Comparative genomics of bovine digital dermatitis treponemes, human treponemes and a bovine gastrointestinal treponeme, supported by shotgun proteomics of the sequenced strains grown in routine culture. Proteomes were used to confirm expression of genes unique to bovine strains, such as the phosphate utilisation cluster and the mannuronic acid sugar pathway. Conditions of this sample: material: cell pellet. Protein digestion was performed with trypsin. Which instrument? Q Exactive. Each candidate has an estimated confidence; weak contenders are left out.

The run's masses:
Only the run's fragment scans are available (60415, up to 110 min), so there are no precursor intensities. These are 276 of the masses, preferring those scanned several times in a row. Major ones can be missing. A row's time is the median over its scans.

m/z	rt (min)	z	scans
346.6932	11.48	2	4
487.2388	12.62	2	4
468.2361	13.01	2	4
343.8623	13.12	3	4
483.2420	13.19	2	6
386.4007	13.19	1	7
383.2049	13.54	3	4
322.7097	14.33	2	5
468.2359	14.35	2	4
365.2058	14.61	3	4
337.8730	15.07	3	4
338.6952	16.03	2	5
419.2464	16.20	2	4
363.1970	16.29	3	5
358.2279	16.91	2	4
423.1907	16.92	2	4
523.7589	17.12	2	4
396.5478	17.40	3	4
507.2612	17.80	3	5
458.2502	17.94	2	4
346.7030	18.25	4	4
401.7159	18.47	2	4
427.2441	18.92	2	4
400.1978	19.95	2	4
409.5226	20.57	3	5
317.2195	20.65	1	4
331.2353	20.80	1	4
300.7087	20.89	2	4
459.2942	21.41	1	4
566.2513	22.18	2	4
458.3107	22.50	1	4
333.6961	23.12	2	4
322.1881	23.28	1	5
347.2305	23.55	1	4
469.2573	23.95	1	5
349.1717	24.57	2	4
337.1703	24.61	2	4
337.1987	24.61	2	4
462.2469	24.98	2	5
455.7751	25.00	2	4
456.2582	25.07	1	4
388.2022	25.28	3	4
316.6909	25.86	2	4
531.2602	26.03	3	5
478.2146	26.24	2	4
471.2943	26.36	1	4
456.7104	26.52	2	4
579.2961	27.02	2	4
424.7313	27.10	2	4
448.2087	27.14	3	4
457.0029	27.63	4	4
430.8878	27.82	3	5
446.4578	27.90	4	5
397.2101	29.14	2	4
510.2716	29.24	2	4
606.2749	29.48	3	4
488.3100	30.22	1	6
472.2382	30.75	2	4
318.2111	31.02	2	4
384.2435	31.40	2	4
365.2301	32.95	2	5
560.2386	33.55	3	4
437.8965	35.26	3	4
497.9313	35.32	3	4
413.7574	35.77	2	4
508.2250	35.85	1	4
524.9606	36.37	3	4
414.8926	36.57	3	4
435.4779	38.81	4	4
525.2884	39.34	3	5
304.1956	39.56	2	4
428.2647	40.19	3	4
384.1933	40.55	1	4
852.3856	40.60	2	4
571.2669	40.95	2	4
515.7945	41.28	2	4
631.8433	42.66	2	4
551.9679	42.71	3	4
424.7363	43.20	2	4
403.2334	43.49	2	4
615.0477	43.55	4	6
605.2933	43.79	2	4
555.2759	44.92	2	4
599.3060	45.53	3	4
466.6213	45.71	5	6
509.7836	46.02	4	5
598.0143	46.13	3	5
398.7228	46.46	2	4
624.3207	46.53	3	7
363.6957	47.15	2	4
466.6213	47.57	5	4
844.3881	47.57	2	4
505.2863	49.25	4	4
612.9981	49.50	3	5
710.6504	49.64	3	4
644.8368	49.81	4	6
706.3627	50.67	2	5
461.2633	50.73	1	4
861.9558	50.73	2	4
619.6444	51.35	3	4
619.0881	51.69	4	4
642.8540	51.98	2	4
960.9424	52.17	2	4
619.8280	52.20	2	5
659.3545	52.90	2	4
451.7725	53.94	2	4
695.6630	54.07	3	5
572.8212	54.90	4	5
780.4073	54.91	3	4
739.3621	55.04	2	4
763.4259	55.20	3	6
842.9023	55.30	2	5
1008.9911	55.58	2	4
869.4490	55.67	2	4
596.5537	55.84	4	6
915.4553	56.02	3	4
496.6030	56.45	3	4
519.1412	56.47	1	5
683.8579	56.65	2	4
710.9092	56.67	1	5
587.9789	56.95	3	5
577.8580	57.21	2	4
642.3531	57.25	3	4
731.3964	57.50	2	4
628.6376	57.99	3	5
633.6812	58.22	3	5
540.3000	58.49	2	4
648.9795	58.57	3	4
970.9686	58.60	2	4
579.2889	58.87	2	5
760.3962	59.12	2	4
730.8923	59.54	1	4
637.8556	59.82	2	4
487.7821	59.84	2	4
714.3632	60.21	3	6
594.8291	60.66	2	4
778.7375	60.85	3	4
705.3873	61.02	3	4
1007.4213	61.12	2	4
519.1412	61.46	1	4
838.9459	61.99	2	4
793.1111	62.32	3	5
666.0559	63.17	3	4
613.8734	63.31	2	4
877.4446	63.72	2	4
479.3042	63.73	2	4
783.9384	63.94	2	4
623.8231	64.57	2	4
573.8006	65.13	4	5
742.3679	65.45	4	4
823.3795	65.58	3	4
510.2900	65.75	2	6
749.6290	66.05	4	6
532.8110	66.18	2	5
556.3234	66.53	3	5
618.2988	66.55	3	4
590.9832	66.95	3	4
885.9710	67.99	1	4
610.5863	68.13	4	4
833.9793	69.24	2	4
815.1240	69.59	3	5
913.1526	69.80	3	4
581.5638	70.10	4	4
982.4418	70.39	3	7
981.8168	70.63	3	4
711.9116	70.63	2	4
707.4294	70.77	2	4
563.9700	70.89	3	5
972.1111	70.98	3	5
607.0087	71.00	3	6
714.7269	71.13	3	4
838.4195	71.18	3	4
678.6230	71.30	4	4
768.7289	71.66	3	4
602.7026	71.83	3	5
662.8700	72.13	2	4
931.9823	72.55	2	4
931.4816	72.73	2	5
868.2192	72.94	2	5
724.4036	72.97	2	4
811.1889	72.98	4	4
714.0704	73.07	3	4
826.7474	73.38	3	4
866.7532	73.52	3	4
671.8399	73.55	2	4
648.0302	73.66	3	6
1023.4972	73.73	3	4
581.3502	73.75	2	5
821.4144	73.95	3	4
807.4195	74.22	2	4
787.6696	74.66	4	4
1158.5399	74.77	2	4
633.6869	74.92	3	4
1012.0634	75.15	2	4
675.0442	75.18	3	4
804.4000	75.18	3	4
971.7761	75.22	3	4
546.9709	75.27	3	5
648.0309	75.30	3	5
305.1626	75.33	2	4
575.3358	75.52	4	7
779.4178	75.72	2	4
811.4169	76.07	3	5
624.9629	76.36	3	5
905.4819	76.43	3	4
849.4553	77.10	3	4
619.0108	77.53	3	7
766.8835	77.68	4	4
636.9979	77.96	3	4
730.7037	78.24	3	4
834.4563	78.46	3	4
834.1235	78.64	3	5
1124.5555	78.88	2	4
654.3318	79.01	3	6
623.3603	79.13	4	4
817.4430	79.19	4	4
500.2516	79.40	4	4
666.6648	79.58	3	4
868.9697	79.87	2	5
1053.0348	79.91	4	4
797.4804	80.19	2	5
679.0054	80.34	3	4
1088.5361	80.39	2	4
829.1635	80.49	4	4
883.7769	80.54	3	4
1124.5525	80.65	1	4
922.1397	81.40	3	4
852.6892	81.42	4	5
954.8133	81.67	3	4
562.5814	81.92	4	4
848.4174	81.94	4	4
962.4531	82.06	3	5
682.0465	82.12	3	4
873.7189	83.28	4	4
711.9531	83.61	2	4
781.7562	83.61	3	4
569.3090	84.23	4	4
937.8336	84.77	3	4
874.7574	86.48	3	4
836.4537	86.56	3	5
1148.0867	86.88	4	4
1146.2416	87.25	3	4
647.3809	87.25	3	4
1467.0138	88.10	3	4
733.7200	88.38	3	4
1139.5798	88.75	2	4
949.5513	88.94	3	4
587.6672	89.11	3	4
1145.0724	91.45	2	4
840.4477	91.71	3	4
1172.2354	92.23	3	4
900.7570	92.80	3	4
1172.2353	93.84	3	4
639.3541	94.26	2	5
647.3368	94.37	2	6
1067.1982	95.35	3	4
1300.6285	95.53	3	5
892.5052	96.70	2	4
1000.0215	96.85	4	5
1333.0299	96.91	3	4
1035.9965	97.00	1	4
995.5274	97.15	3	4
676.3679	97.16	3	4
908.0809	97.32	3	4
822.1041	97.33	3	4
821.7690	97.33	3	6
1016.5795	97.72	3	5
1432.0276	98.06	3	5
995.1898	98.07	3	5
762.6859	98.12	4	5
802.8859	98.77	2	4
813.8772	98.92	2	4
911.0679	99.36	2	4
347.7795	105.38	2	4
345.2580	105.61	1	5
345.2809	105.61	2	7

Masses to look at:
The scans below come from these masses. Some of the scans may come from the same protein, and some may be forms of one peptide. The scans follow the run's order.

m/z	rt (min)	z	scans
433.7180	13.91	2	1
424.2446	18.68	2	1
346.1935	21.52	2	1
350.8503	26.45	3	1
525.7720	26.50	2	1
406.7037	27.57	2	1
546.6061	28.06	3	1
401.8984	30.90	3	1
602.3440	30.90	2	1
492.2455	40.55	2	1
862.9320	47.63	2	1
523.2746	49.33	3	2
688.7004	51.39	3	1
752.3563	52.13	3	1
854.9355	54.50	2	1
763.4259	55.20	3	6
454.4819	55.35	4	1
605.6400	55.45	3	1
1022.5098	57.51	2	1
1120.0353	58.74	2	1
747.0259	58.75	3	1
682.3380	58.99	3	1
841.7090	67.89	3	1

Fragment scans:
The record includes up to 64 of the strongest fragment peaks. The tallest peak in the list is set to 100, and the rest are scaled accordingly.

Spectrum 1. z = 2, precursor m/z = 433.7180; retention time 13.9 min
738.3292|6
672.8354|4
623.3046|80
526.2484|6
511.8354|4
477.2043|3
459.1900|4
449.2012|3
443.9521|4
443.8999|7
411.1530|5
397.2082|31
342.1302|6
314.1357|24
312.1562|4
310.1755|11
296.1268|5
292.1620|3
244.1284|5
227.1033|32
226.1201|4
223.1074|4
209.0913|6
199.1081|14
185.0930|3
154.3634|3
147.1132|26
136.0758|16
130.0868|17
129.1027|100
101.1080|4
First choice: KDPESYK
P(correct): 0.99
Peak identities:
- 147.1132: y1
- 310.1755: y2
- 397.2082: y3
- 526.2484: y4
- 623.3046: y5
- 312.1562: y5++
- 738.3292: y6
- 244.1284: b2
- 129.1027: y1-H2O
- 130.0868: y1-NH3
- 226.1201: b2-H2O
- 227.1033: b2-NH3
- 101.1080: a1
- 314.1357: int(PES)
- 342.1302: int(DPE)
- 136.0758: Y immonium

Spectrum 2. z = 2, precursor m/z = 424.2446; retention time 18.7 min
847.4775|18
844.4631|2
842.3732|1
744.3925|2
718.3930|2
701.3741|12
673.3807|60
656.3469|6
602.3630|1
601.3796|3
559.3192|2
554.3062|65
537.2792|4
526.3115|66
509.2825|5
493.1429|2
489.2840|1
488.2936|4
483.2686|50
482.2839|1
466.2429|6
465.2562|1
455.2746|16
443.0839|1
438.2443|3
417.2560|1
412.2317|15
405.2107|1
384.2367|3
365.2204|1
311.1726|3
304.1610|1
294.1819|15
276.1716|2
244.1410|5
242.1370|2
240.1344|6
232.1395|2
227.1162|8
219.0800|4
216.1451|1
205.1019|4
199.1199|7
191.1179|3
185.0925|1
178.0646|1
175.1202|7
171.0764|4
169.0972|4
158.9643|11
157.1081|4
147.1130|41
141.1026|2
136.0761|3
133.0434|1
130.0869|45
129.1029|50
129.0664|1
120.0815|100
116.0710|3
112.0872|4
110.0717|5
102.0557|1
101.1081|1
First choice: RSPAAAFK
P(correct): 0.99
Peak identities:
- 147.1130: y1
- 294.1819: y2
- 365.2204: y3
- 244.1410: b2
- 412.2317: b4
- 483.2686: b5
- 242.1370: b5++
- 554.3062: b6
- 701.3741: b7
- 129.1029: y1-H2O
- 130.0869: y1-NH3
- 276.1716: y2-H2O
- 227.1162: b2-NH3
- 465.2562: b5-H2O
- 466.2429: b5-NH3
- 537.2792: b6-NH3
- 216.1451: a2
- 384.2367: a4
- 455.2746: a5
- 526.3115: a6
- 673.3807: a7
- 847.4775: prec
- 141.1026: int(PA-CO)
- 169.0972: int(PA)
- 185.0925: int(SP)
- 240.1344: int(PAA)
- 311.1726: int(PAAA)
- 101.1081: K immonium
- 112.0872: R-NH3 immonium
- 120.0815: F immonium

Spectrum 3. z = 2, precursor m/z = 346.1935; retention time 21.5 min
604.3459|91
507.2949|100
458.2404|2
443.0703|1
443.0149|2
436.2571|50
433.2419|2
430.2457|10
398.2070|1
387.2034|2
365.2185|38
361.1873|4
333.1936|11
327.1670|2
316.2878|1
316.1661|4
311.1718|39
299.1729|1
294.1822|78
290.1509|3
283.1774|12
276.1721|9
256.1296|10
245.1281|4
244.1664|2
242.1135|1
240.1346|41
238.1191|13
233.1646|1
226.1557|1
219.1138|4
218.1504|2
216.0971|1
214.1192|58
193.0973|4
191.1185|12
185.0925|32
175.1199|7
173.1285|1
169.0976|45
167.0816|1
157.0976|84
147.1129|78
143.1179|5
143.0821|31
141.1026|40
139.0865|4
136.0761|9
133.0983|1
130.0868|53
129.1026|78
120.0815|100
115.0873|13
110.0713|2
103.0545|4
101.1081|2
Compared with scan 2, the neutral mass is about 156.10 Da lighter. Shared peaks include scan 2's y1, y2 and y3. Moved by the same mass: that scan's b4 to 256.1296 (b3 here), b5 to 327.1670 (b4 here), b6 to 398.2070 (b5 here).
First choice: SPAAAFK
P(correct): 0.99
Peak identities:
- 147.1129: y1
- 294.1822: y2
- 365.2185: y3
- 436.2571: y4
- 507.2949: y5
- 604.3459: y6
- 185.0925: b2
- 256.1296: b3
- 327.1670: b4
- 398.2070: b5
- 129.1026: y1-H2O
- 130.0868: y1-NH3
- 276.1721: y2-H2O
- 167.0816: b2-H2O
- 238.1191: b3-H2O
- 157.0976: a2
- 299.1729: a4
- 115.0873: int(AA-CO)
- 141.1026: int(PA-CO)
- 143.0821: int(AA)
- 169.0976: int(PA)
- 191.1185: int(AF-CO)
- 214.1192: int(AAA)
- 219.1138: int(AF)
- 240.1346: int(PAA)
- 290.1509: int(AAF)
- 311.1718: int(PAAA)
- 361.1873: int(AAAF)
- 458.2404: int(PAAAF)
- 101.1081: K immonium
- 120.0815: F immonium

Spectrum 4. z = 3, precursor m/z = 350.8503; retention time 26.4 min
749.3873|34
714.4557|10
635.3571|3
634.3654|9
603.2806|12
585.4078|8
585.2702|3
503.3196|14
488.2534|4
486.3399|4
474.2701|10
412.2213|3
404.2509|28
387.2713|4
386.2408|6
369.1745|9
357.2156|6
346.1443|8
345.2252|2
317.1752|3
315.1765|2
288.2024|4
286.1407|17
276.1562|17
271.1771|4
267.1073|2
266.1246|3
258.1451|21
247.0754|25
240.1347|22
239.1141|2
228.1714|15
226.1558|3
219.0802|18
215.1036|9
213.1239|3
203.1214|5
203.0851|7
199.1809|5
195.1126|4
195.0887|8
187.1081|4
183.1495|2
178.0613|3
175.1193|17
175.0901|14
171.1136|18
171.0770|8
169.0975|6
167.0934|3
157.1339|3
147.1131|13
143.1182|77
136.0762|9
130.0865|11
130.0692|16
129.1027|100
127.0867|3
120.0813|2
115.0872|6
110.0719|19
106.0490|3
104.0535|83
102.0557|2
First choice: MAVDMVKEK
P(correct): 0.99
Peak identities:
- 147.1131: y1
- 276.1562: y2
- 404.2509: y3
- 503.3196: y4
- 634.3654: y5
- 749.3873: y6
- 203.0851: b2
- 129.1027: y1-H2O
- 130.0865: y1-NH3
- 258.1451: y2-H2O
- 130.0692: y2-NH3++
- 386.2408: y3-H2O
- 175.0901: a2
- 286.1407: int(AVD)
- 346.1443: int(VDM)
- 357.2156: int(VKE)
- 488.2534: int(MVKE)
- 102.0557: E immonium
- 104.0535: M immonium
Probably mixed in: AAGHEVVVLR (3+, m/z 350.87): y1 175.1193, y2 288.2024, y3 387.2713, y4 486.3399, y5 585.4078, y6 714.4557

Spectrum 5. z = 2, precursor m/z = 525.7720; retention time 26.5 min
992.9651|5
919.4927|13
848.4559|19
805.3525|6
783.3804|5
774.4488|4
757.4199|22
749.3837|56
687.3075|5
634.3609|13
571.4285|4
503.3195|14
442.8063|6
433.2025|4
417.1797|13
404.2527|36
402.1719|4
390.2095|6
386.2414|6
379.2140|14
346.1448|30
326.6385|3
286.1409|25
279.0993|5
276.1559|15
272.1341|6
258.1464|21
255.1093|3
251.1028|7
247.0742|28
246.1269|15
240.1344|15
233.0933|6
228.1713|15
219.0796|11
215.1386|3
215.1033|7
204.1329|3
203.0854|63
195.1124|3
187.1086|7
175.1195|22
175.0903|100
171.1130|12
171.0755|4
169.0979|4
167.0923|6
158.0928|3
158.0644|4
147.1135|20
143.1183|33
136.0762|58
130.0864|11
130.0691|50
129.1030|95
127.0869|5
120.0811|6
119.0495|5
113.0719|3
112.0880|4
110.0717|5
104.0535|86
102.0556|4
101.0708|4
Same neutral mass as scan 4, in a different charge state and at about the same time. Recurring here: scan 4's b2, y1, y2, y3, y4, y5 and y6.
First choice: MAVDMVKEK
P(correct): 0.99
Peak identities:
- 147.1135: y1
- 276.1559: y2
- 404.2527: y3
- 503.3195: y4
- 634.3609: y5
- 749.3837: y6
- 848.4559: y7
- 919.4927: y8
- 203.0854: b2
- 417.1797: b4
- 129.1030: y1-H2O
- 130.0864: y1-NH3
- 258.1464: y2-H2O
- 386.2414: y3-H2O
- 175.0903: a2
- 143.1183: int(AV-CO)
- 171.1130: int(AV)
- 187.1086: int(VD-CO)
- 215.1033: int(VD)
- 219.0796: int(DM-CO)
- 228.1713: int(VK)
- 247.0742: int(DM)
- 286.1409: int(AVD)
- 346.1448: int(VDM)
- 102.0556: E immonium
- 104.0535: M immonium

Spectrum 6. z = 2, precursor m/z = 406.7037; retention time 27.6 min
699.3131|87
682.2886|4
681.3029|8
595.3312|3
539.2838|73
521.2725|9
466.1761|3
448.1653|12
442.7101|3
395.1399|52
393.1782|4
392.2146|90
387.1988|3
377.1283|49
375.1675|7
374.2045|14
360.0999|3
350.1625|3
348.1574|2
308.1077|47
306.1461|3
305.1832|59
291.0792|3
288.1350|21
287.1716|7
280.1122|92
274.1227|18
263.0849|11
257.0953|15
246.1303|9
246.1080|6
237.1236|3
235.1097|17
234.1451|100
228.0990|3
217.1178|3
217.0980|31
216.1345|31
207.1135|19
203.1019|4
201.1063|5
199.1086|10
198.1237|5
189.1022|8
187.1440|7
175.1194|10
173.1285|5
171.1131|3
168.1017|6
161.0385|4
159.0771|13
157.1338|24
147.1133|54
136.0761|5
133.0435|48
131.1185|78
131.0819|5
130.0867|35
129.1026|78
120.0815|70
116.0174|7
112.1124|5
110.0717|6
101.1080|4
First choice: IC[+57.0215]FSASK
P(correct): 0.99
Peak identities:
- 147.1133: y1
- 234.1451: y2
- 305.1832: y3
- 392.2146: y4
- 539.2838: y5
- 699.3131: y6
- 350.1625: y6++
- 274.1227: b2
- 129.1026: y1-H2O
- 130.0867: y1-NH3
- 216.1345: y2-H2O
- 217.1178: y2-NH3
- 287.1716: y3-H2O
- 374.2045: y4-H2O
- 521.2725: y5-H2O
- 681.3029: y6-H2O
- 682.2886: y6-NH3
- 246.1303: a2
- 131.0819: int(SA-CO)
- 159.0771: int(SA)
- 207.1135: int(FS-CO)
- 217.0980: int(FS-H2O)
- 228.0990: int(SAS-H2O)
- 235.1097: int(FS)
- 246.1080: int(SAS)
- 280.1122: int(C[+57.0215]F-CO)
- 288.1350: int(FSA-H2O)
- 306.1461: int(FSA)
- 308.1077: int(C[+57.0215]F)
- 377.1283: int(C[+57.0215]FS-H2O)
- 393.1782: int(FSAS)
- 395.1399: int(C[+57.0215]FS)
- 466.1761: int(C[+57.0215]FSA)
- 101.1080: K immonium
- 120.0815: F immonium
- 133.0435: C(cam) immonium

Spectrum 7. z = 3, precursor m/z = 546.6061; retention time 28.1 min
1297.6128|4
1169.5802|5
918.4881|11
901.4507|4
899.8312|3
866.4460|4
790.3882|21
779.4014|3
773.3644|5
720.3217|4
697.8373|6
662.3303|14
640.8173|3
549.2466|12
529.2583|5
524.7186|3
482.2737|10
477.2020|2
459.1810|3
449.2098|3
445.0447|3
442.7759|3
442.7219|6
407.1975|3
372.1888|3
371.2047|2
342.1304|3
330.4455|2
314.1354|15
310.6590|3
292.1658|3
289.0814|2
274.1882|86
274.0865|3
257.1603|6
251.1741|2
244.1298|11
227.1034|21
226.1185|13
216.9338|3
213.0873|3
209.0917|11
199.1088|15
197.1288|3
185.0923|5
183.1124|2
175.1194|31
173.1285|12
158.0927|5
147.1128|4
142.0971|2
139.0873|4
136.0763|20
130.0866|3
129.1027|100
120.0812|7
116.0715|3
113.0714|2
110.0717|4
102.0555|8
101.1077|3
Against scan 1, this peptide measures about 771.38 Da heavier. Shared peaks include scan 1's b2. Shifted by that mass, divided by the ion's charge: that scan's y1 to 918.4881 (y7 here), y4 to 1297.6128 (y10 here), y5++ to 697.8373 (y11++ here).
First choice: KDPESYKQLC[+57.0215]DVR
P(correct): 0.99
Peak identities:
- 175.1194: y1
- 274.1882: y2
- 549.2466: y4
- 662.3303: y5
- 790.3882: y6
- 918.4881: y7
- 1297.6128: y10
- 697.8373: y11++
- 244.1298: b2
- 720.3217: b6
- 158.0927: y1-NH3
- 257.1603: y2-NH3
- 371.2047: y3-H2O
- 372.1888: y3-NH3
- 773.3644: y6-NH3
- 901.4507: y7-NH3
- 226.1185: b2-H2O
- 227.1034: b2-NH3
- 101.1077: a1
- 185.0923: int(DP-CO)
- 213.0873: int(DP)
- 292.1658: int(YK)
- 314.1354: int(PES)
- 342.1304: int(DPE)
- 477.2020: int(PESY)
- 102.0555: E immonium
- 136.0763: Y immonium

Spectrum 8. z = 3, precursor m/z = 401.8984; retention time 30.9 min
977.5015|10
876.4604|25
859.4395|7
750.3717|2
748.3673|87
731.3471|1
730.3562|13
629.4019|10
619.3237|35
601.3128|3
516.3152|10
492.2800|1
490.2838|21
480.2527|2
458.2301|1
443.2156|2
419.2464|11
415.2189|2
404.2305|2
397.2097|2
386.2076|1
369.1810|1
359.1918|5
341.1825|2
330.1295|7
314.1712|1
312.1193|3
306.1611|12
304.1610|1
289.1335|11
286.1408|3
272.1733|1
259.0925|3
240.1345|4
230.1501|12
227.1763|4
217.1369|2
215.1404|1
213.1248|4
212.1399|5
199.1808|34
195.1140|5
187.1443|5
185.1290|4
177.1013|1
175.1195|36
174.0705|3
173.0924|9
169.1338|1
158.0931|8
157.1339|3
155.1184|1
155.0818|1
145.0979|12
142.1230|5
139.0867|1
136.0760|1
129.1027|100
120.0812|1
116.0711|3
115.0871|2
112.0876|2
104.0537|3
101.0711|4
First choice: LITKEEAIMR
P(correct): 0.99
Peak identities:
- 175.1195: y1
- 306.1611: y2
- 419.2464: y3
- 490.2838: y4
- 619.3237: y5
- 748.3673: y6
- 876.4604: y7
- 977.5015: y8
- 227.1763: b2
- 158.0931: y1-NH3
- 289.1335: y2-NH3
- 601.3128: y5-H2O
- 730.3562: y6-H2O
- 731.3471: y6-NH3
- 859.4395: y7-NH3
- 480.2527: y8-H2O++
- 199.1808: a2
- 157.1339: int(AI-CO)
- 185.1290: int(AI)
- 187.1443: int(IT-CO)
- 212.1399: int(TK-H2O)
- 215.1404: int(IT)
- 230.1501: int(TK)
- 259.0925: int(EE)
- 312.1193: int(EEA-H2O)
- 314.1712: int(EAI)
- 330.1295: int(EEA)
- 341.1825: int(TKE-H2O)
- 359.1918: int(TKE)
- 443.2156: int(EEAI)
- 104.0537: M immonium
- 112.0876: R-NH3 immonium

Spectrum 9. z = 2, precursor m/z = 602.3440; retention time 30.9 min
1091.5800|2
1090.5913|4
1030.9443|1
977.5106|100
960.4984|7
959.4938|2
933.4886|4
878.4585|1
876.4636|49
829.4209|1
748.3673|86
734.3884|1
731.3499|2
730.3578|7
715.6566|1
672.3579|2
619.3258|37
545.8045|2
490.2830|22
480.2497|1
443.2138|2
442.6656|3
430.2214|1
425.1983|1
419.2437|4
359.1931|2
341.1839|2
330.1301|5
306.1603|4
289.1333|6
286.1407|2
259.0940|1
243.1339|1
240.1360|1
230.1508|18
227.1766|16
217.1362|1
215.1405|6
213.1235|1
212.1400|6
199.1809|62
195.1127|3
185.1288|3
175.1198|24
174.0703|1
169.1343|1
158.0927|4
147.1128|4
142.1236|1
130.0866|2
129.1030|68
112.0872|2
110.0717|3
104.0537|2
The same neutral mass as scan 8, at another charge and at about the same time. Recurring here: that scan's y1, y2, y3, y4, y5, y6, y7 and y8.
First choice: LITKEEAIMR
P(correct): 0.99
Peak identities:
- 175.1198: y1
- 306.1603: y2
- 419.2437: y3
- 490.2830: y4
- 619.3258: y5
- 748.3673: y6
- 876.4636: y7
- 977.5106: y8
- 1090.5913: y9
- 545.8045: y9++
- 227.1766: b2
- 158.0927: y1-NH3
- 289.1333: y2-NH3
- 730.3578: y6-H2O
- 731.3499: y6-NH3
- 430.2214: y7-NH3++
- 959.4938: y8-H2O
- 480.2497: y8-H2O++
- 199.1809: a2
- 185.1288: int(AI)
- 212.1400: int(TK-H2O)
- 215.1405: int(IT)
- 230.1508: int(TK)
- 259.0940: int(EE)
- 330.1301: int(EEA)
- 341.1839: int(TKE-H2O)
- 359.1931: int(TKE)
- 443.2138: int(EEAI)
- 104.0537: M immonium
- 112.0872: R-NH3 immonium

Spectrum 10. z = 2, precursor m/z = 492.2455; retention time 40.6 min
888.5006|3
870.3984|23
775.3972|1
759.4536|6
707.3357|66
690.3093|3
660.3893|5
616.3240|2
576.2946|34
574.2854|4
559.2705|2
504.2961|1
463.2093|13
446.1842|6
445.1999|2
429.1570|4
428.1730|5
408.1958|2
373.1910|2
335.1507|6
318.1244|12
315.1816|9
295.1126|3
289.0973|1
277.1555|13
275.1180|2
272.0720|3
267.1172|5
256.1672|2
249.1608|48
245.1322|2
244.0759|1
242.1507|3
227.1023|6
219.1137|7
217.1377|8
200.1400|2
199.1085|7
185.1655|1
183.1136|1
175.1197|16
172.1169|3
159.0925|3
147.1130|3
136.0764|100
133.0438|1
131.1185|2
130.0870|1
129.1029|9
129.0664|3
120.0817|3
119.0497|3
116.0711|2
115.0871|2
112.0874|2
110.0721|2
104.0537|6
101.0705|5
First choice: LYMLQC[+57.0215]R
P(correct): 0.99
Peak identities:
- 175.1197: y1
- 335.1507: y2
- 463.2093: y3
- 576.2946: y4
- 707.3357: y5
- 870.3984: y6
- 277.1555: b2
- 408.1958: b3
- 318.1244: y2-NH3
- 445.1999: y3-H2O
- 446.1842: y3-NH3
- 559.2705: y4-NH3
- 690.3093: y5-NH3
- 249.1608: a2
- 217.1377: int(ML-CO)
- 242.1507: int(LQ)
- 245.1322: int(ML)
- 267.1172: int(YM-CO)
- 289.0973: int(QC[+57.0215])
- 295.1126: int(YM)
- 373.1910: int(MLQ)
- 101.0705: Q immonium
- 104.0537: M immonium
- 112.0874: R-NH3 immonium
- 133.0438: C(cam) immonium
- 136.0764: Y immonium

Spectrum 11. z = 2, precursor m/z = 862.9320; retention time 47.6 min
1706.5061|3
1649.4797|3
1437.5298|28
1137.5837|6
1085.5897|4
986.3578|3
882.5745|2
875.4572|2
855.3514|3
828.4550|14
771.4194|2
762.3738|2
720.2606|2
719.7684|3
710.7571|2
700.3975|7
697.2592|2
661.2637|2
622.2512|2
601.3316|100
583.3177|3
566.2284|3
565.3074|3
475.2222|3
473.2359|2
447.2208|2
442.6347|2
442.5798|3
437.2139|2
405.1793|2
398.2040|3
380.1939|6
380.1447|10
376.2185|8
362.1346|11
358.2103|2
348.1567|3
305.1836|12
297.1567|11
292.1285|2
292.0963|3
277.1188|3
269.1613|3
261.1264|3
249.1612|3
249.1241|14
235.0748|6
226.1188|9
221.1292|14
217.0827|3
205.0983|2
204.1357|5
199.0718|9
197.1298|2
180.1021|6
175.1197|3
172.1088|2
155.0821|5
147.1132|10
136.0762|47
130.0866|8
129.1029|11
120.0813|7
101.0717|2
First choice: ESYIM[+15.9949]SGIGAVPGAATGK
P(correct): 0.99
Peak identities:
- 147.1132: y1
- 204.1357: y2
- 305.1836: y3
- 376.2185: y4
- 601.3316: y7
- 700.3975: y8
- 828.4550: y10
- 1085.5897: y13
- 217.0827: b2
- 380.1447: b3
- 129.1029: y1-H2O
- 130.0866: y1-NH3
- 358.2103: y4-H2O
- 583.3177: y7-H2O
- 199.0718: b2-H2O
- 362.1346: b3-H2O
- 475.2222: b4-H2O
- 622.2512: b5-H2O
- 155.0821: int(PG)
- 197.1298: int(VP)
- 226.1188: int(PGA)
- 235.0748: int(M[+15.9949]S)
- 261.1264: int(IM[+15.9949])
- 292.0963: int(M[+15.9949]SG)
- 297.1567: int(PGAA)
- 348.1567: int(IM[+15.9949]S)
- 398.2040: int(PGAAT)
- 405.1793: int(IM[+15.9949]SG)
- 136.0762: Y immonium

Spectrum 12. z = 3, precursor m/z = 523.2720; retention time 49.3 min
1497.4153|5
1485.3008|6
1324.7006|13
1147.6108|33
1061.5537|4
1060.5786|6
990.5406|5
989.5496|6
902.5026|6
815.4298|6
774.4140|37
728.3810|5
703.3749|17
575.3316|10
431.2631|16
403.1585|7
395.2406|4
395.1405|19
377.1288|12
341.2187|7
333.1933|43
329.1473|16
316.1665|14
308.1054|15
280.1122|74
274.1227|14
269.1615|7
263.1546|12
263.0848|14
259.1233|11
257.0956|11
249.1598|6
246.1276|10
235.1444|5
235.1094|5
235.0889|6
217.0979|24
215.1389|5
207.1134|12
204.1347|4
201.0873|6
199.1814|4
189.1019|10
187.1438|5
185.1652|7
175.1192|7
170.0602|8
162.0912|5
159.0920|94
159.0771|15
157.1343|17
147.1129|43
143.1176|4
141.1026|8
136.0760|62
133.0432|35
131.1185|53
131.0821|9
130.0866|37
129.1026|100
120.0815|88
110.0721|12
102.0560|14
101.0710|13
Compared with scan 6, the neutral mass is about 755.40 Da heavier. Recurring here: scan 6's b2 and y1. Moved by the same mass: scan 6's y2 to 989.5496 (y8 here), y3 to 1060.5786 (y9 here), y4 to 1147.6108 (y10 here).
First choice: IC[+57.0215]FSASKAEQLWK
P(correct): 0.99
Peak identities:
- 147.1129: y1
- 333.1933: y2
- 703.3749: y5
- 774.4140: y6
- 902.5026: y7
- 989.5496: y8
- 1060.5786: y9
- 1147.6108: y10
- 274.1227: b2
- 129.1026: y1-H2O
- 130.0866: y1-NH3
- 316.1665: y2-NH3
- 246.1276: a2
- 329.1473: int(AEQ)
- 377.1288: int(C[+57.0215]FS-H2O)
- 395.1405: int(C[+57.0215]FS)
- 101.0710: Q immonium
- 102.0560: E immonium
- 120.0815: F immonium
- 133.0432: C(cam) immonium
- 159.0920: W immonium

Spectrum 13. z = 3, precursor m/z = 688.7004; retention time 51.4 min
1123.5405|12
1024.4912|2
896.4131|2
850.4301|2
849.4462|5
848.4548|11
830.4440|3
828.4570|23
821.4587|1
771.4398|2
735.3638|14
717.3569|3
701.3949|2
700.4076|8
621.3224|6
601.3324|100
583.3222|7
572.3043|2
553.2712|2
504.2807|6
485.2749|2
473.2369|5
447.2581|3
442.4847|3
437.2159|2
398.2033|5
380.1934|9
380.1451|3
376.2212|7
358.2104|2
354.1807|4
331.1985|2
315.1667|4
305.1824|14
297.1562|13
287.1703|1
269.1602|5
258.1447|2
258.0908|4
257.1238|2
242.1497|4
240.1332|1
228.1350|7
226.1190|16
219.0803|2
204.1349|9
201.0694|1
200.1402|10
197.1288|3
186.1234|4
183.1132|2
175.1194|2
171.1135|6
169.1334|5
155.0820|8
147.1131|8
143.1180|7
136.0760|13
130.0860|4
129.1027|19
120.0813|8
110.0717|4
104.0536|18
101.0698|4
Against scan 11, this peptide measures about 339.23 Da heavier. Shared peaks include scan 11's y1, y2, y3, y4, y7, y8 and y10.
First choice: NLKESYIMSGIGAVPGAATGK
P(correct): 0.99
Peak identities:
- 147.1131: y1
- 204.1349: y2
- 305.1824: y3
- 376.2212: y4
- 447.2581: y5
- 504.2807: y6
- 601.3324: y7
- 700.4076: y8
- 771.4398: y9
- 828.4570: y10
- 228.1350: b2
- 485.2749: b4
- 572.3043: b5
- 735.3638: b6
- 848.4548: b7
- 1123.5405: b10
- 129.1027: y1-H2O
- 130.0860: y1-NH3
- 186.1234: y2-H2O
- 287.1703: y3-H2O
- 358.2104: y4-H2O
- 583.3222: y7-H2O
- 717.3569: b6-H2O
- 830.4440: b7-H2O
- 553.2712: b10-H2O++
- 200.1402: a2
- 143.1180: int(GI-CO)
- 155.0820: int(PG)
- 169.1334: int(VP-CO)
- 171.1135: int(GI)
- 197.1288: int(VP)
- 201.0694: int(MS-H2O)
- 219.0803: int(MS)
- 226.1190: int(PGA)
- 240.1332: int(KE-H2O)
- 242.1497: int(IGA)
- 258.1447: int(KE)
- 297.1562: int(PGAA)
- 315.1667: int(SGIG)
- 380.1451: int(ESY)
- 398.2033: int(PGAAT)
- 104.0536: M immonium
- 136.0760: Y immonium

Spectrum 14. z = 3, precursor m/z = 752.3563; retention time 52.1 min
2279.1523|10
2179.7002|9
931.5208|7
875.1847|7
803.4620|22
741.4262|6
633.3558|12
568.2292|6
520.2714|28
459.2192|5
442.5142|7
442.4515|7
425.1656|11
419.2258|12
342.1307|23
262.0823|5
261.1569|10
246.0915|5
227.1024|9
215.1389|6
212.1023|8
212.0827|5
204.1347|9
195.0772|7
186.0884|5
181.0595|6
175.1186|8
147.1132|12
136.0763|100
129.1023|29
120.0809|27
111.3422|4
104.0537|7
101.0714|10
First choice: ETSPEDVGGM[+15.9949]YAAQGILTGTGGK
P(correct): 0.90
Peak identities:
- 147.1132: y1
- 204.1347: y2
- 261.1569: y3
- 419.2258: y5
- 520.2714: y6
- 633.3558: y7
- 803.4620: y9
- 931.5208: y10
- 129.1023: y1-H2O
- 186.0884: int(QG)
- 215.1389: int(LT)
- 227.1024: int(PE)
- 342.1307: int(PED)
- 101.0714: Q immonium
- 104.0537: M immonium
- 136.0763: Y immonium

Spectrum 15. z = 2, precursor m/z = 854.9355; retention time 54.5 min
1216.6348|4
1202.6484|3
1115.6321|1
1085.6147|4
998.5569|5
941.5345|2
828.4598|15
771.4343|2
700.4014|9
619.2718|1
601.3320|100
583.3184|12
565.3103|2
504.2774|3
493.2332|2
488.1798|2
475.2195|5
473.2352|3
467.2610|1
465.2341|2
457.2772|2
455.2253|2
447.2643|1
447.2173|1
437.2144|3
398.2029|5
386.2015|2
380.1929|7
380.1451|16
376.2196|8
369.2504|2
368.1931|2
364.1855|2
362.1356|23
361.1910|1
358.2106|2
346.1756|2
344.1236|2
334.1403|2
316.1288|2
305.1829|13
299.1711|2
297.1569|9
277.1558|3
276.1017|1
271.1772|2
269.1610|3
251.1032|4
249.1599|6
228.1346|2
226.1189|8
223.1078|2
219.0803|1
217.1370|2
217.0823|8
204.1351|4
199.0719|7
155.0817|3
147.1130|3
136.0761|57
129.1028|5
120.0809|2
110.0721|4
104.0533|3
Relative to scan 11, this peptide measures about 15.99 Da lighter. The peaks in common include that scan's b3, y1, y2, y3, y4, y7, y8 and y10.
First choice: ESYIMSGIGAVPGAATGK
P(correct): 0.99
Peak identities:
- 147.1130: y1
- 204.1351: y2
- 305.1829: y3
- 376.2196: y4
- 447.2643: y5
- 504.2774: y6
- 601.3320: y7
- 700.4014: y8
- 771.4343: y9
- 828.4598: y10
- 941.5345: y11
- 998.5569: y12
- 1216.6348: y14
- 217.0823: b2
- 380.1451: b3
- 493.2332: b4
- 129.1028: y1-H2O
- 358.2106: y4-H2O
- 583.3184: y7-H2O
- 199.0719: b2-H2O
- 362.1356: b3-H2O
- 475.2195: b4-H2O
- 465.2341: a4
- 155.0817: int(PG)
- 219.0803: int(MS)
- 223.1078: int(SY-CO)
- 226.1189: int(PGA)
- 228.1346: int(GIG)
- 249.1599: int(YI-CO)
- 251.1032: int(SY)
- 276.1017: int(MSG)
- 277.1558: int(YI)
- 297.1569: int(PGAA)
- 299.1711: int(GIGA)
- 346.1756: int(SYI-H2O)
- 364.1855: int(SYI)
- 398.2029: int(PGAAT)
- 455.2253: int(PGAATG)
- 104.0533: M immonium
- 136.0761: Y immonium

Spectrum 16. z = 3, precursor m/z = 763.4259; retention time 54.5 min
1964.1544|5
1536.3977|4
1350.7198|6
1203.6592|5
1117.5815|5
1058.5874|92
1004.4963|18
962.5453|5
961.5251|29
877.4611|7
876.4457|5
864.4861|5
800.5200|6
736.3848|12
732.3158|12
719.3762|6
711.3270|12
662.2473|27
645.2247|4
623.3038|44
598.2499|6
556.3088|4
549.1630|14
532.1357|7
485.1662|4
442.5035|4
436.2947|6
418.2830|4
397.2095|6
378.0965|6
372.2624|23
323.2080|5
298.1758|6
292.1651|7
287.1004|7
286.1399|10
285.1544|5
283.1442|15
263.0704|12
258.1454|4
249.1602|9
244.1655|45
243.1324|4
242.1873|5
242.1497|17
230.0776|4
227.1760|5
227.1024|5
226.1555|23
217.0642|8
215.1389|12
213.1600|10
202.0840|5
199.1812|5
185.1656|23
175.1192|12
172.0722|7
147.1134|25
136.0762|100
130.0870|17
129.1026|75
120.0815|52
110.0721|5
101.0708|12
First choice: GDIYKGELQLIPPKLPESYK
P(correct): 0.99
Peak identities:
- 147.1134: y1
- 397.2095: y3
- 623.3038: y5
- 736.3848: y6
- 864.4861: y7
- 961.5251: y8
- 1058.5874: y9
- 286.1399: b3
- 876.4457: b8
- 1004.4963: b9
- 1117.5815: b10
- 129.1026: y1-H2O
- 130.0870: y1-NH3
- 292.1651: y2-H2O
- 258.1454: a3
- 323.2080: int(PPK)
- 436.2947: int(IPPK)
- 101.0708: Q immonium
- 136.0762: Y immonium
Probably mixed in: M[+15.9949]DDGNIIYFDNSSTTLIKPK (3+, m/z 763.38): y2 244.1655, b2 263.0704, y3 372.2624, b3 378.0965, b5 549.1630, b6 662.2473, y7 800.5200, y11 1203.6592, y12 1350.7198

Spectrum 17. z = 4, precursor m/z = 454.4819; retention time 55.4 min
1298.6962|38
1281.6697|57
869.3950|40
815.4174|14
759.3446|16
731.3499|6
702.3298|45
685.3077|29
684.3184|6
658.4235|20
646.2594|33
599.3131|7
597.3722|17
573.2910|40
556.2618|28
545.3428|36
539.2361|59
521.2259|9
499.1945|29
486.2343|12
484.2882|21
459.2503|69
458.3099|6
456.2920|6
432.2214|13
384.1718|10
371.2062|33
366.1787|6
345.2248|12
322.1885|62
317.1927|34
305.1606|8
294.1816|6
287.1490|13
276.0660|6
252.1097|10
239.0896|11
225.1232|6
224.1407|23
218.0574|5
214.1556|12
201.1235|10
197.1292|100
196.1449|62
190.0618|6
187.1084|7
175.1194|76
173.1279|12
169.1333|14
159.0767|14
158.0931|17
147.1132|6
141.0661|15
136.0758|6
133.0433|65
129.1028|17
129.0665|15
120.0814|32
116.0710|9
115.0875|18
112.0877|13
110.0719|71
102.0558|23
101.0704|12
First choice: QLC[+57.0215]DVRDLLENHFR
P(correct): 0.99
Peak identities:
- 175.1194: y1
- 322.1885: y2
- 459.2503: y3
- 573.2910: y4
- 287.1490: y4++
- 702.3298: y5
- 815.4174: y6
- 1298.6962: y10
- 158.0931: y1-NH3
- 305.1606: y2-NH3
- 556.2618: y4-NH3
- 684.3184: y5-H2O
- 685.3077: y5-NH3
- 1281.6697: y10-NH3
- 224.1407: b2-H2O
- 225.1232: b2-NH3
- 384.1718: b3-H2O
- 499.1945: b4-H2O
- 869.3950: b7-H2O
- 101.0704: a1
- 214.1556: a2
- 252.1097: int(NH)
- 276.0660: int(C[+57.0215]D)
- 371.2062: int(DVR)
- 484.2882: int(VRDL)
- 486.2343: int(DVRD)
- 102.0558: E immonium
- 110.0719: H immonium
- 112.0877: R-NH3 immonium
- 120.0814: F immonium
- 133.0433: C(cam) immonium

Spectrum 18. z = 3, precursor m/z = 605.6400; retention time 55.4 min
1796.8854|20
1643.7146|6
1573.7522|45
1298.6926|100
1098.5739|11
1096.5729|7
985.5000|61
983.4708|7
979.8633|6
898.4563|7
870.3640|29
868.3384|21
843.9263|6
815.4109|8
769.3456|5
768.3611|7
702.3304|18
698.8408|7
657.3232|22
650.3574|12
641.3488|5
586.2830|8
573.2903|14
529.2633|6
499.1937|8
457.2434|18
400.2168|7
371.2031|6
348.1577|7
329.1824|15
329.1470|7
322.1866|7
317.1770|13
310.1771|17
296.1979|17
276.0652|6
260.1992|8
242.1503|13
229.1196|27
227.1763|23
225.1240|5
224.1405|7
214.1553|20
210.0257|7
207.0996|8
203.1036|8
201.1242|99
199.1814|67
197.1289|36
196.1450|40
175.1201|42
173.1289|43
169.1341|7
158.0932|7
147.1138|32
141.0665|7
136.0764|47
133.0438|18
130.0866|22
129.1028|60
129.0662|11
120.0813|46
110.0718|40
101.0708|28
The same neutral mass as scan 17, in a different charge state and at about the same time. The peaks in common include scan 17's y1, y2, y4, y5, y6 and y10.
First choice: QLC[+57.0215]DVRDLLENHFR
P(correct): 0.99
Peak identities:
- 175.1201: y1
- 322.1866: y2
- 573.2903: y4
- 702.3304: y5
- 815.4109: y6
- 1298.6926: y10
- 1573.7522: y12
- 843.9263: y13++
- 242.1503: b2
- 158.0932: y1-NH3
- 641.3488: y10-NH3++
- 698.8408: y11-NH3++
- 224.1405: b2-H2O
- 225.1240: b2-NH3
- 499.1937: b4-H2O
- 870.3640: b7-NH3
- 983.4708: b8-NH3
- 101.0708: a1
- 214.1553: a2
- 371.2031: int(DVR)
- 110.0718: H immonium
- 120.0813: F immonium
- 133.0438: C(cam) immonium
Probably mixed in: ILSLQAEFYK (2+, m/z 606.34): y1 147.1138, b2 227.1763, y2 310.1771, y3 457.2434, y4 586.2830, y5 657.3232, y8 985.5000

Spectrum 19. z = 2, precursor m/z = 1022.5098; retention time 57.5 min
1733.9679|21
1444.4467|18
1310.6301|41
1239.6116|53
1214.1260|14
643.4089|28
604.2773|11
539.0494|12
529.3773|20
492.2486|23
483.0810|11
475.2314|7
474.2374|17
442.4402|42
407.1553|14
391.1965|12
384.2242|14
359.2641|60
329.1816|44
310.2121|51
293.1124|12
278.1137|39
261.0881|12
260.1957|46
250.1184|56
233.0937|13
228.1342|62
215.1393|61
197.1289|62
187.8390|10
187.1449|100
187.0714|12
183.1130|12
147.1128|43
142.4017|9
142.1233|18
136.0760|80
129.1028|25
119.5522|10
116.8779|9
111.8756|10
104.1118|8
First choice: LTINYEAGEC[+57.0215]SYNGIVLK
P(correct): 0.90
Peak identities:
- 147.1128: y1
- 260.1957: y2
- 359.2641: y3
- 529.3773: y5
- 643.4089: y6
- 1239.6116: y11
- 1310.6301: y12
- 215.1393: b2
- 129.1028: y1-H2O
- 197.1289: b2-H2O
- 310.2121: b3-H2O
- 187.1449: a2
- 187.0714: int(GE)
- 228.1342: int(IN)
- 250.1184: int(NY-CO)
- 278.1137: int(NY)
- 293.1124: int(YE)
- 329.1816: int(TIN)
- 384.2242: int(NGIV)
- 391.1965: int(INY)
- 407.1553: int(NYE)
- 136.0760: Y immonium

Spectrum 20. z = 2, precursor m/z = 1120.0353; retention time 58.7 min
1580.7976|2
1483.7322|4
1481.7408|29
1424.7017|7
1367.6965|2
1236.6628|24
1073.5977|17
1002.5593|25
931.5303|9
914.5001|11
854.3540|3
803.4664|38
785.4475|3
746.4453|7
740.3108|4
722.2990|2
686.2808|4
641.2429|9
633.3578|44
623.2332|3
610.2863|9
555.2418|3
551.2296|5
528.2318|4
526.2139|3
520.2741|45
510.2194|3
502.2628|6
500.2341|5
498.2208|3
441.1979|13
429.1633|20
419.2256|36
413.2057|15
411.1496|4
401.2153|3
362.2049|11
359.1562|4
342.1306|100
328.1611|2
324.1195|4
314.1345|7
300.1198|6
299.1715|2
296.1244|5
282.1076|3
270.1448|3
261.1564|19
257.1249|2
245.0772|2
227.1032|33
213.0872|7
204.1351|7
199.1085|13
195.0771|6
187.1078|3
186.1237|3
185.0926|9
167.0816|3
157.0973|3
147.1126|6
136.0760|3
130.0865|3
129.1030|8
Relative to scan 14, the neutral mass is about 15.99 Da lighter. Shared peaks include scan 14's y1, y2, y3, y5, y6, y7, y9 and y10.
First choice: ETSPEDVGGMYAAQGILTGTGGK
P(correct): 0.99
Peak identities:
- 147.1126: y1
- 204.1351: y2
- 261.1564: y3
- 362.2049: y4
- 419.2256: y5
- 520.2741: y6
- 633.3578: y7
- 746.4453: y8
- 803.4664: y9
- 931.5303: y10
- 1002.5593: y11
- 1073.5977: y12
- 1236.6628: y13
- 1367.6965: y14
- 1481.7408: y16
- 1580.7976: y17
- 129.1030: y1-H2O
- 130.0865: y1-NH3
- 186.1237: y2-H2O
- 187.1078: y2-NH3
- 401.2153: y5-H2O
- 502.2628: y6-H2O
- 785.4475: y9-H2O
- 914.5001: y10-NH3
- 213.0872: b2-H2O
- 300.1198: b3-H2O
- 526.2139: b5-H2O
- 641.2429: b6-H2O
- 740.3108: b7-H2O
- 854.3540: b9-H2O
- 157.0973: int(VG)
- 167.0816: int(SP-H2O)
- 185.0926: int(SP)
- 199.1085: int(PE-CO)
- 227.1032: int(PE)
- 245.0772: int(ED)
- 257.1249: int(AQG)
- 296.1244: int(SPE-H2O)
- 299.1715: int(QGI)
- 314.1345: int(SPE)
- 324.1195: int(PED-H2O)
- 328.1611: int(AAQG)
- 342.1306: int(PED)
- 429.1633: int(SPED)
- 441.1979: int(PEDV)
- 498.2208: int(PEDVG)
- 555.2418: int(PEDVGG)
- 136.0760: Y immonium

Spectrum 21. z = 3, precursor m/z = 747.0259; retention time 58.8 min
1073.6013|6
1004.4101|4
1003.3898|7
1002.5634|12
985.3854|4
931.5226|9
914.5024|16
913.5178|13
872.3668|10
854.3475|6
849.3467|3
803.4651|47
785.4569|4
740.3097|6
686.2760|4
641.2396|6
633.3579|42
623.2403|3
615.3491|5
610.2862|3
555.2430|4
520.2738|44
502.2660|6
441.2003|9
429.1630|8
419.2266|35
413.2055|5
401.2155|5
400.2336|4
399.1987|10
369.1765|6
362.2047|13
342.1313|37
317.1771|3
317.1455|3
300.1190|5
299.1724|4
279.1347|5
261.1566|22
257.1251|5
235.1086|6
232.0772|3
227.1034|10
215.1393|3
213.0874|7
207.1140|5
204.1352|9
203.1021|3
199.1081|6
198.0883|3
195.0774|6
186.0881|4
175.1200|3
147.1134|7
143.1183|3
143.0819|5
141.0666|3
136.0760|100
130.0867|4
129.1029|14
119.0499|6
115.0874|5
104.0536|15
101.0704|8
The same neutral mass as scan 20, at another charge and at about the same time. The peaks in common include that scan's y4, y5, y6, y7, y9, y10, y11 and y12.
First choice: ETSPEDVGGMYAAQGILTGTGGK
P(correct): 0.99
Peak identities:
- 147.1134: y1
- 204.1352: y2
- 261.1566: y3
- 362.2047: y4
- 419.2266: y5
- 520.2738: y6
- 633.3579: y7
- 803.4651: y9
- 931.5226: y10
- 1002.5634: y11
- 1073.6013: y12
- 872.3668: b9
- 129.1029: y1-H2O
- 130.0867: y1-NH3
- 401.2155: y5-H2O
- 502.2660: y6-H2O
- 615.3491: y7-H2O
- 785.4569: y9-H2O
- 913.5178: y10-H2O
- 914.5024: y10-NH3
- 213.0874: b2-H2O
- 300.1190: b3-H2O
- 641.2396: b6-H2O
- 740.3097: b7-H2O
- 854.3475: b9-H2O
- 203.1021: a2
- 115.0874: int(AA-CO)
- 143.0819: int(AA)
- 186.0881: int(QG)
- 199.1081: int(PE-CO)
- 207.1140: int(YA-CO)
- 215.1393: int(LT)
- 227.1034: int(PE)
- 235.1086: int(YA)
- 257.1251: int(AQG)
- 299.1724: int(QGI)
- 317.1455: int(TGTG)
- 342.1313: int(PED)
- 429.1630: int(SPED)
- 441.2003: int(PEDV)
- 555.2430: int(PEDVGG)
- 101.0704: Q immonium
- 104.0536: M immonium
- 136.0760: Y immonium

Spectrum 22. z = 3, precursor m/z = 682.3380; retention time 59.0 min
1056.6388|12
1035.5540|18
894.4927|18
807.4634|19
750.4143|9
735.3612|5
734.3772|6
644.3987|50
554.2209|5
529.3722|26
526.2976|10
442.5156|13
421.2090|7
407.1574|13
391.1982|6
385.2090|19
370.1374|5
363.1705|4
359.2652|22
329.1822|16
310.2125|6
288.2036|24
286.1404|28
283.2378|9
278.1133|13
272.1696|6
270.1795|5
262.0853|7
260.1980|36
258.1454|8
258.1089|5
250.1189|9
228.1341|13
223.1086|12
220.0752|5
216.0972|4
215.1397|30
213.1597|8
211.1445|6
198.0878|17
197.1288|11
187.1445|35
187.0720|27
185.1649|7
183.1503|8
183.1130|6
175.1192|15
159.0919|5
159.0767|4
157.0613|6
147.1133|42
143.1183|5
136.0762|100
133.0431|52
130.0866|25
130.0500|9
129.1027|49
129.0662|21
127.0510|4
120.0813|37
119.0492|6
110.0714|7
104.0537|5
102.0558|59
Compared with scan 19, the neutral mass is about 0.99 Da heavier. Shared peaks include that scan's b2, y1, y2, y3 and y5. Moved by the same mass: that scan's y6 to 644.3987.
First choice: LTINYEAGEC[+57.0215]SYN[+0.9840]GIVLK
P(correct): 0.99
Peak identities:
- 147.1133: y1
- 260.1980: y2
- 359.2652: y3
- 529.3722: y5
- 644.3987: y6
- 807.4634: y7
- 894.4927: y8
- 215.1397: b2
- 734.3772: b6
- 129.1027: y1-H2O
- 130.0866: y1-NH3
- 197.1288: b2-H2O
- 310.2125: b3-H2O
- 187.1445: a2
- 258.1089: int(EAG)
- 270.1795: int(GIV)
- 286.1404: int(N[+0.9840]GI)
- 329.1822: int(TIN)
- 385.2090: int(N[+0.9840]GIV)
- 391.1982: int(INY)
- 407.1574: int(NYE)
- 102.0558: E immonium
- 133.0431: C(cam) immonium
- 136.0762: Y immonium

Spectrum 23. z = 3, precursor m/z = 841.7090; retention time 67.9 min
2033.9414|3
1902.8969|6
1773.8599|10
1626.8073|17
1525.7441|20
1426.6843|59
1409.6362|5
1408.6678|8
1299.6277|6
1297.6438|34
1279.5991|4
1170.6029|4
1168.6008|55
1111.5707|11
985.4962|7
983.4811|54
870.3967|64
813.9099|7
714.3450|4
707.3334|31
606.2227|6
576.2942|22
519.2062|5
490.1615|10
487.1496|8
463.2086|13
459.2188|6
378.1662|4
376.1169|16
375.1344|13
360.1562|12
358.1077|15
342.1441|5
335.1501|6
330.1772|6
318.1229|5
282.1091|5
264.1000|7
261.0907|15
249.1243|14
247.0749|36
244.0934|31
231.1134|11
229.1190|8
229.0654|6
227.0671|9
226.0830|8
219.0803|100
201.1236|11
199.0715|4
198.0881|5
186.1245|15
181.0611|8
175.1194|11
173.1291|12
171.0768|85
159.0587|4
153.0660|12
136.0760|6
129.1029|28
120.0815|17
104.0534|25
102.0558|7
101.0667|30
Compared with scan 10, the neutral mass is about 1539.63 Da heavier. Shared peaks include that scan's y1, y2, y3, y4, y5 and y6.
First choice: DMQDMEFTVEEGKLYMLQC[+57.0215]R
P(correct): 0.99
Peak identities:
- 175.1194: y1
- 335.1501: y2
- 463.2086: y3
- 576.2942: y4
- 707.3334: y5
- 870.3967: y6
- 983.4811: y7
- 1111.5707: y8
- 1168.6008: y9
- 1297.6438: y10
- 1426.6843: y11
- 1525.7441: y12
- 1626.8073: y13
- 813.9099: y13++
- 1773.8599: y14
- 1902.8969: y15
- 2033.9414: y16
- 247.0749: b2
- 375.1344: b3
- 490.1615: b4
- 318.1229: y2-NH3
- 1408.6678: y11-H2O
- 229.0654: b2-H2O
- 358.1077: b3-NH3
- 219.0803: a2
- 173.1291: int(TV-CO)
- 186.1245: int(GK)
- 201.1236: int(TV)
- 229.1190: int(VE)
- 231.1134: int(FT-H2O)
- 244.0934: int(QD)
- 249.1243: int(FT)
- 261.0907: int(ME)
- 360.1562: int(EFT-H2O)
- 376.1169: int(DME)
- 378.1662: int(EFT)
- 102.0558: E immonium
- 104.0534: M immonium
- 120.0815: F immonium
- 136.0760: Y immonium

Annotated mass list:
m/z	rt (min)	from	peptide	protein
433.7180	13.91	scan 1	KDPESYK	ppdK
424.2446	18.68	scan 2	RSPAAAFK	ppdK
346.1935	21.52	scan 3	SPAAAFK	ppdK
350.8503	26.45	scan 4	MAVDMVKEK	ppdK
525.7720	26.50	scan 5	MAVDMVKEK	ppdK
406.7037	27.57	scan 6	IC[+57.0215]FSASK	ppdK
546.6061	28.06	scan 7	KDPESYKQLC[+57.0215]DVR	ppdK
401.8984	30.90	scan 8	LITKEEAIMR	ppdK
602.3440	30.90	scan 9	LITKEEAIMR	ppdK
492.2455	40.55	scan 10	LYMLQC[+57.0215]R	ppdK
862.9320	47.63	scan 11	ESYIM[+15.9949]SGIGAVPGAATGK	ppdK
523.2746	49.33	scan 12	IC[+57.0215]FSASKAEQLWK	ppdK
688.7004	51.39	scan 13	NLKESYIMSGIGAVPGAATGK	ppdK
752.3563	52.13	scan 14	ETSPEDVGGM[+15.9949]YAAQGILTGTGGK	ppdK
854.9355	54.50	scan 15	ESYIMSGIGAVPGAATGK	ppdK
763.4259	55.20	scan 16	GDIYKGELQLIPPKLPESYK	ppdK
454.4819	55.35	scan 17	QLC[+57.0215]DVRDLLENHFR	ppdK
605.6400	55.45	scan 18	QLC[+57.0215]DVRDLLENHFR	ppdK
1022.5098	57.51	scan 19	LTINYEAGEC[+57.0215]SYNGIVLK	ppdK
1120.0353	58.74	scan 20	ETSPEDVGGMYAAQGILTGTGGK	ppdK
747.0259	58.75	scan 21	ETSPEDVGGMYAAQGILTGTGGK	ppdK
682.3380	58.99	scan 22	LTINYEAGEC[+57.0215]SYN[+0.9840]GIVLK	ppdK
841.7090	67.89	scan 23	DMQDMEFTVEEGKLYMLQC[+57.0215]R	ppdK

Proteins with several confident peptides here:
- Scans 1, 2, 3, 4, 5, 6, 7, 8, 9, 10, 11, 12, 13, 14, 15, 16, 17, 18, 19, 20, 21, 22 and 23: 16 peptides of Pyruvate, phosphate dikinase (ppdK, A0A0B7GVS2, Treponema phagedenis). These scans cover residues 312-352, 356-382, 402-435, 447-469, 491-508 and 520-539 of its 896 residues.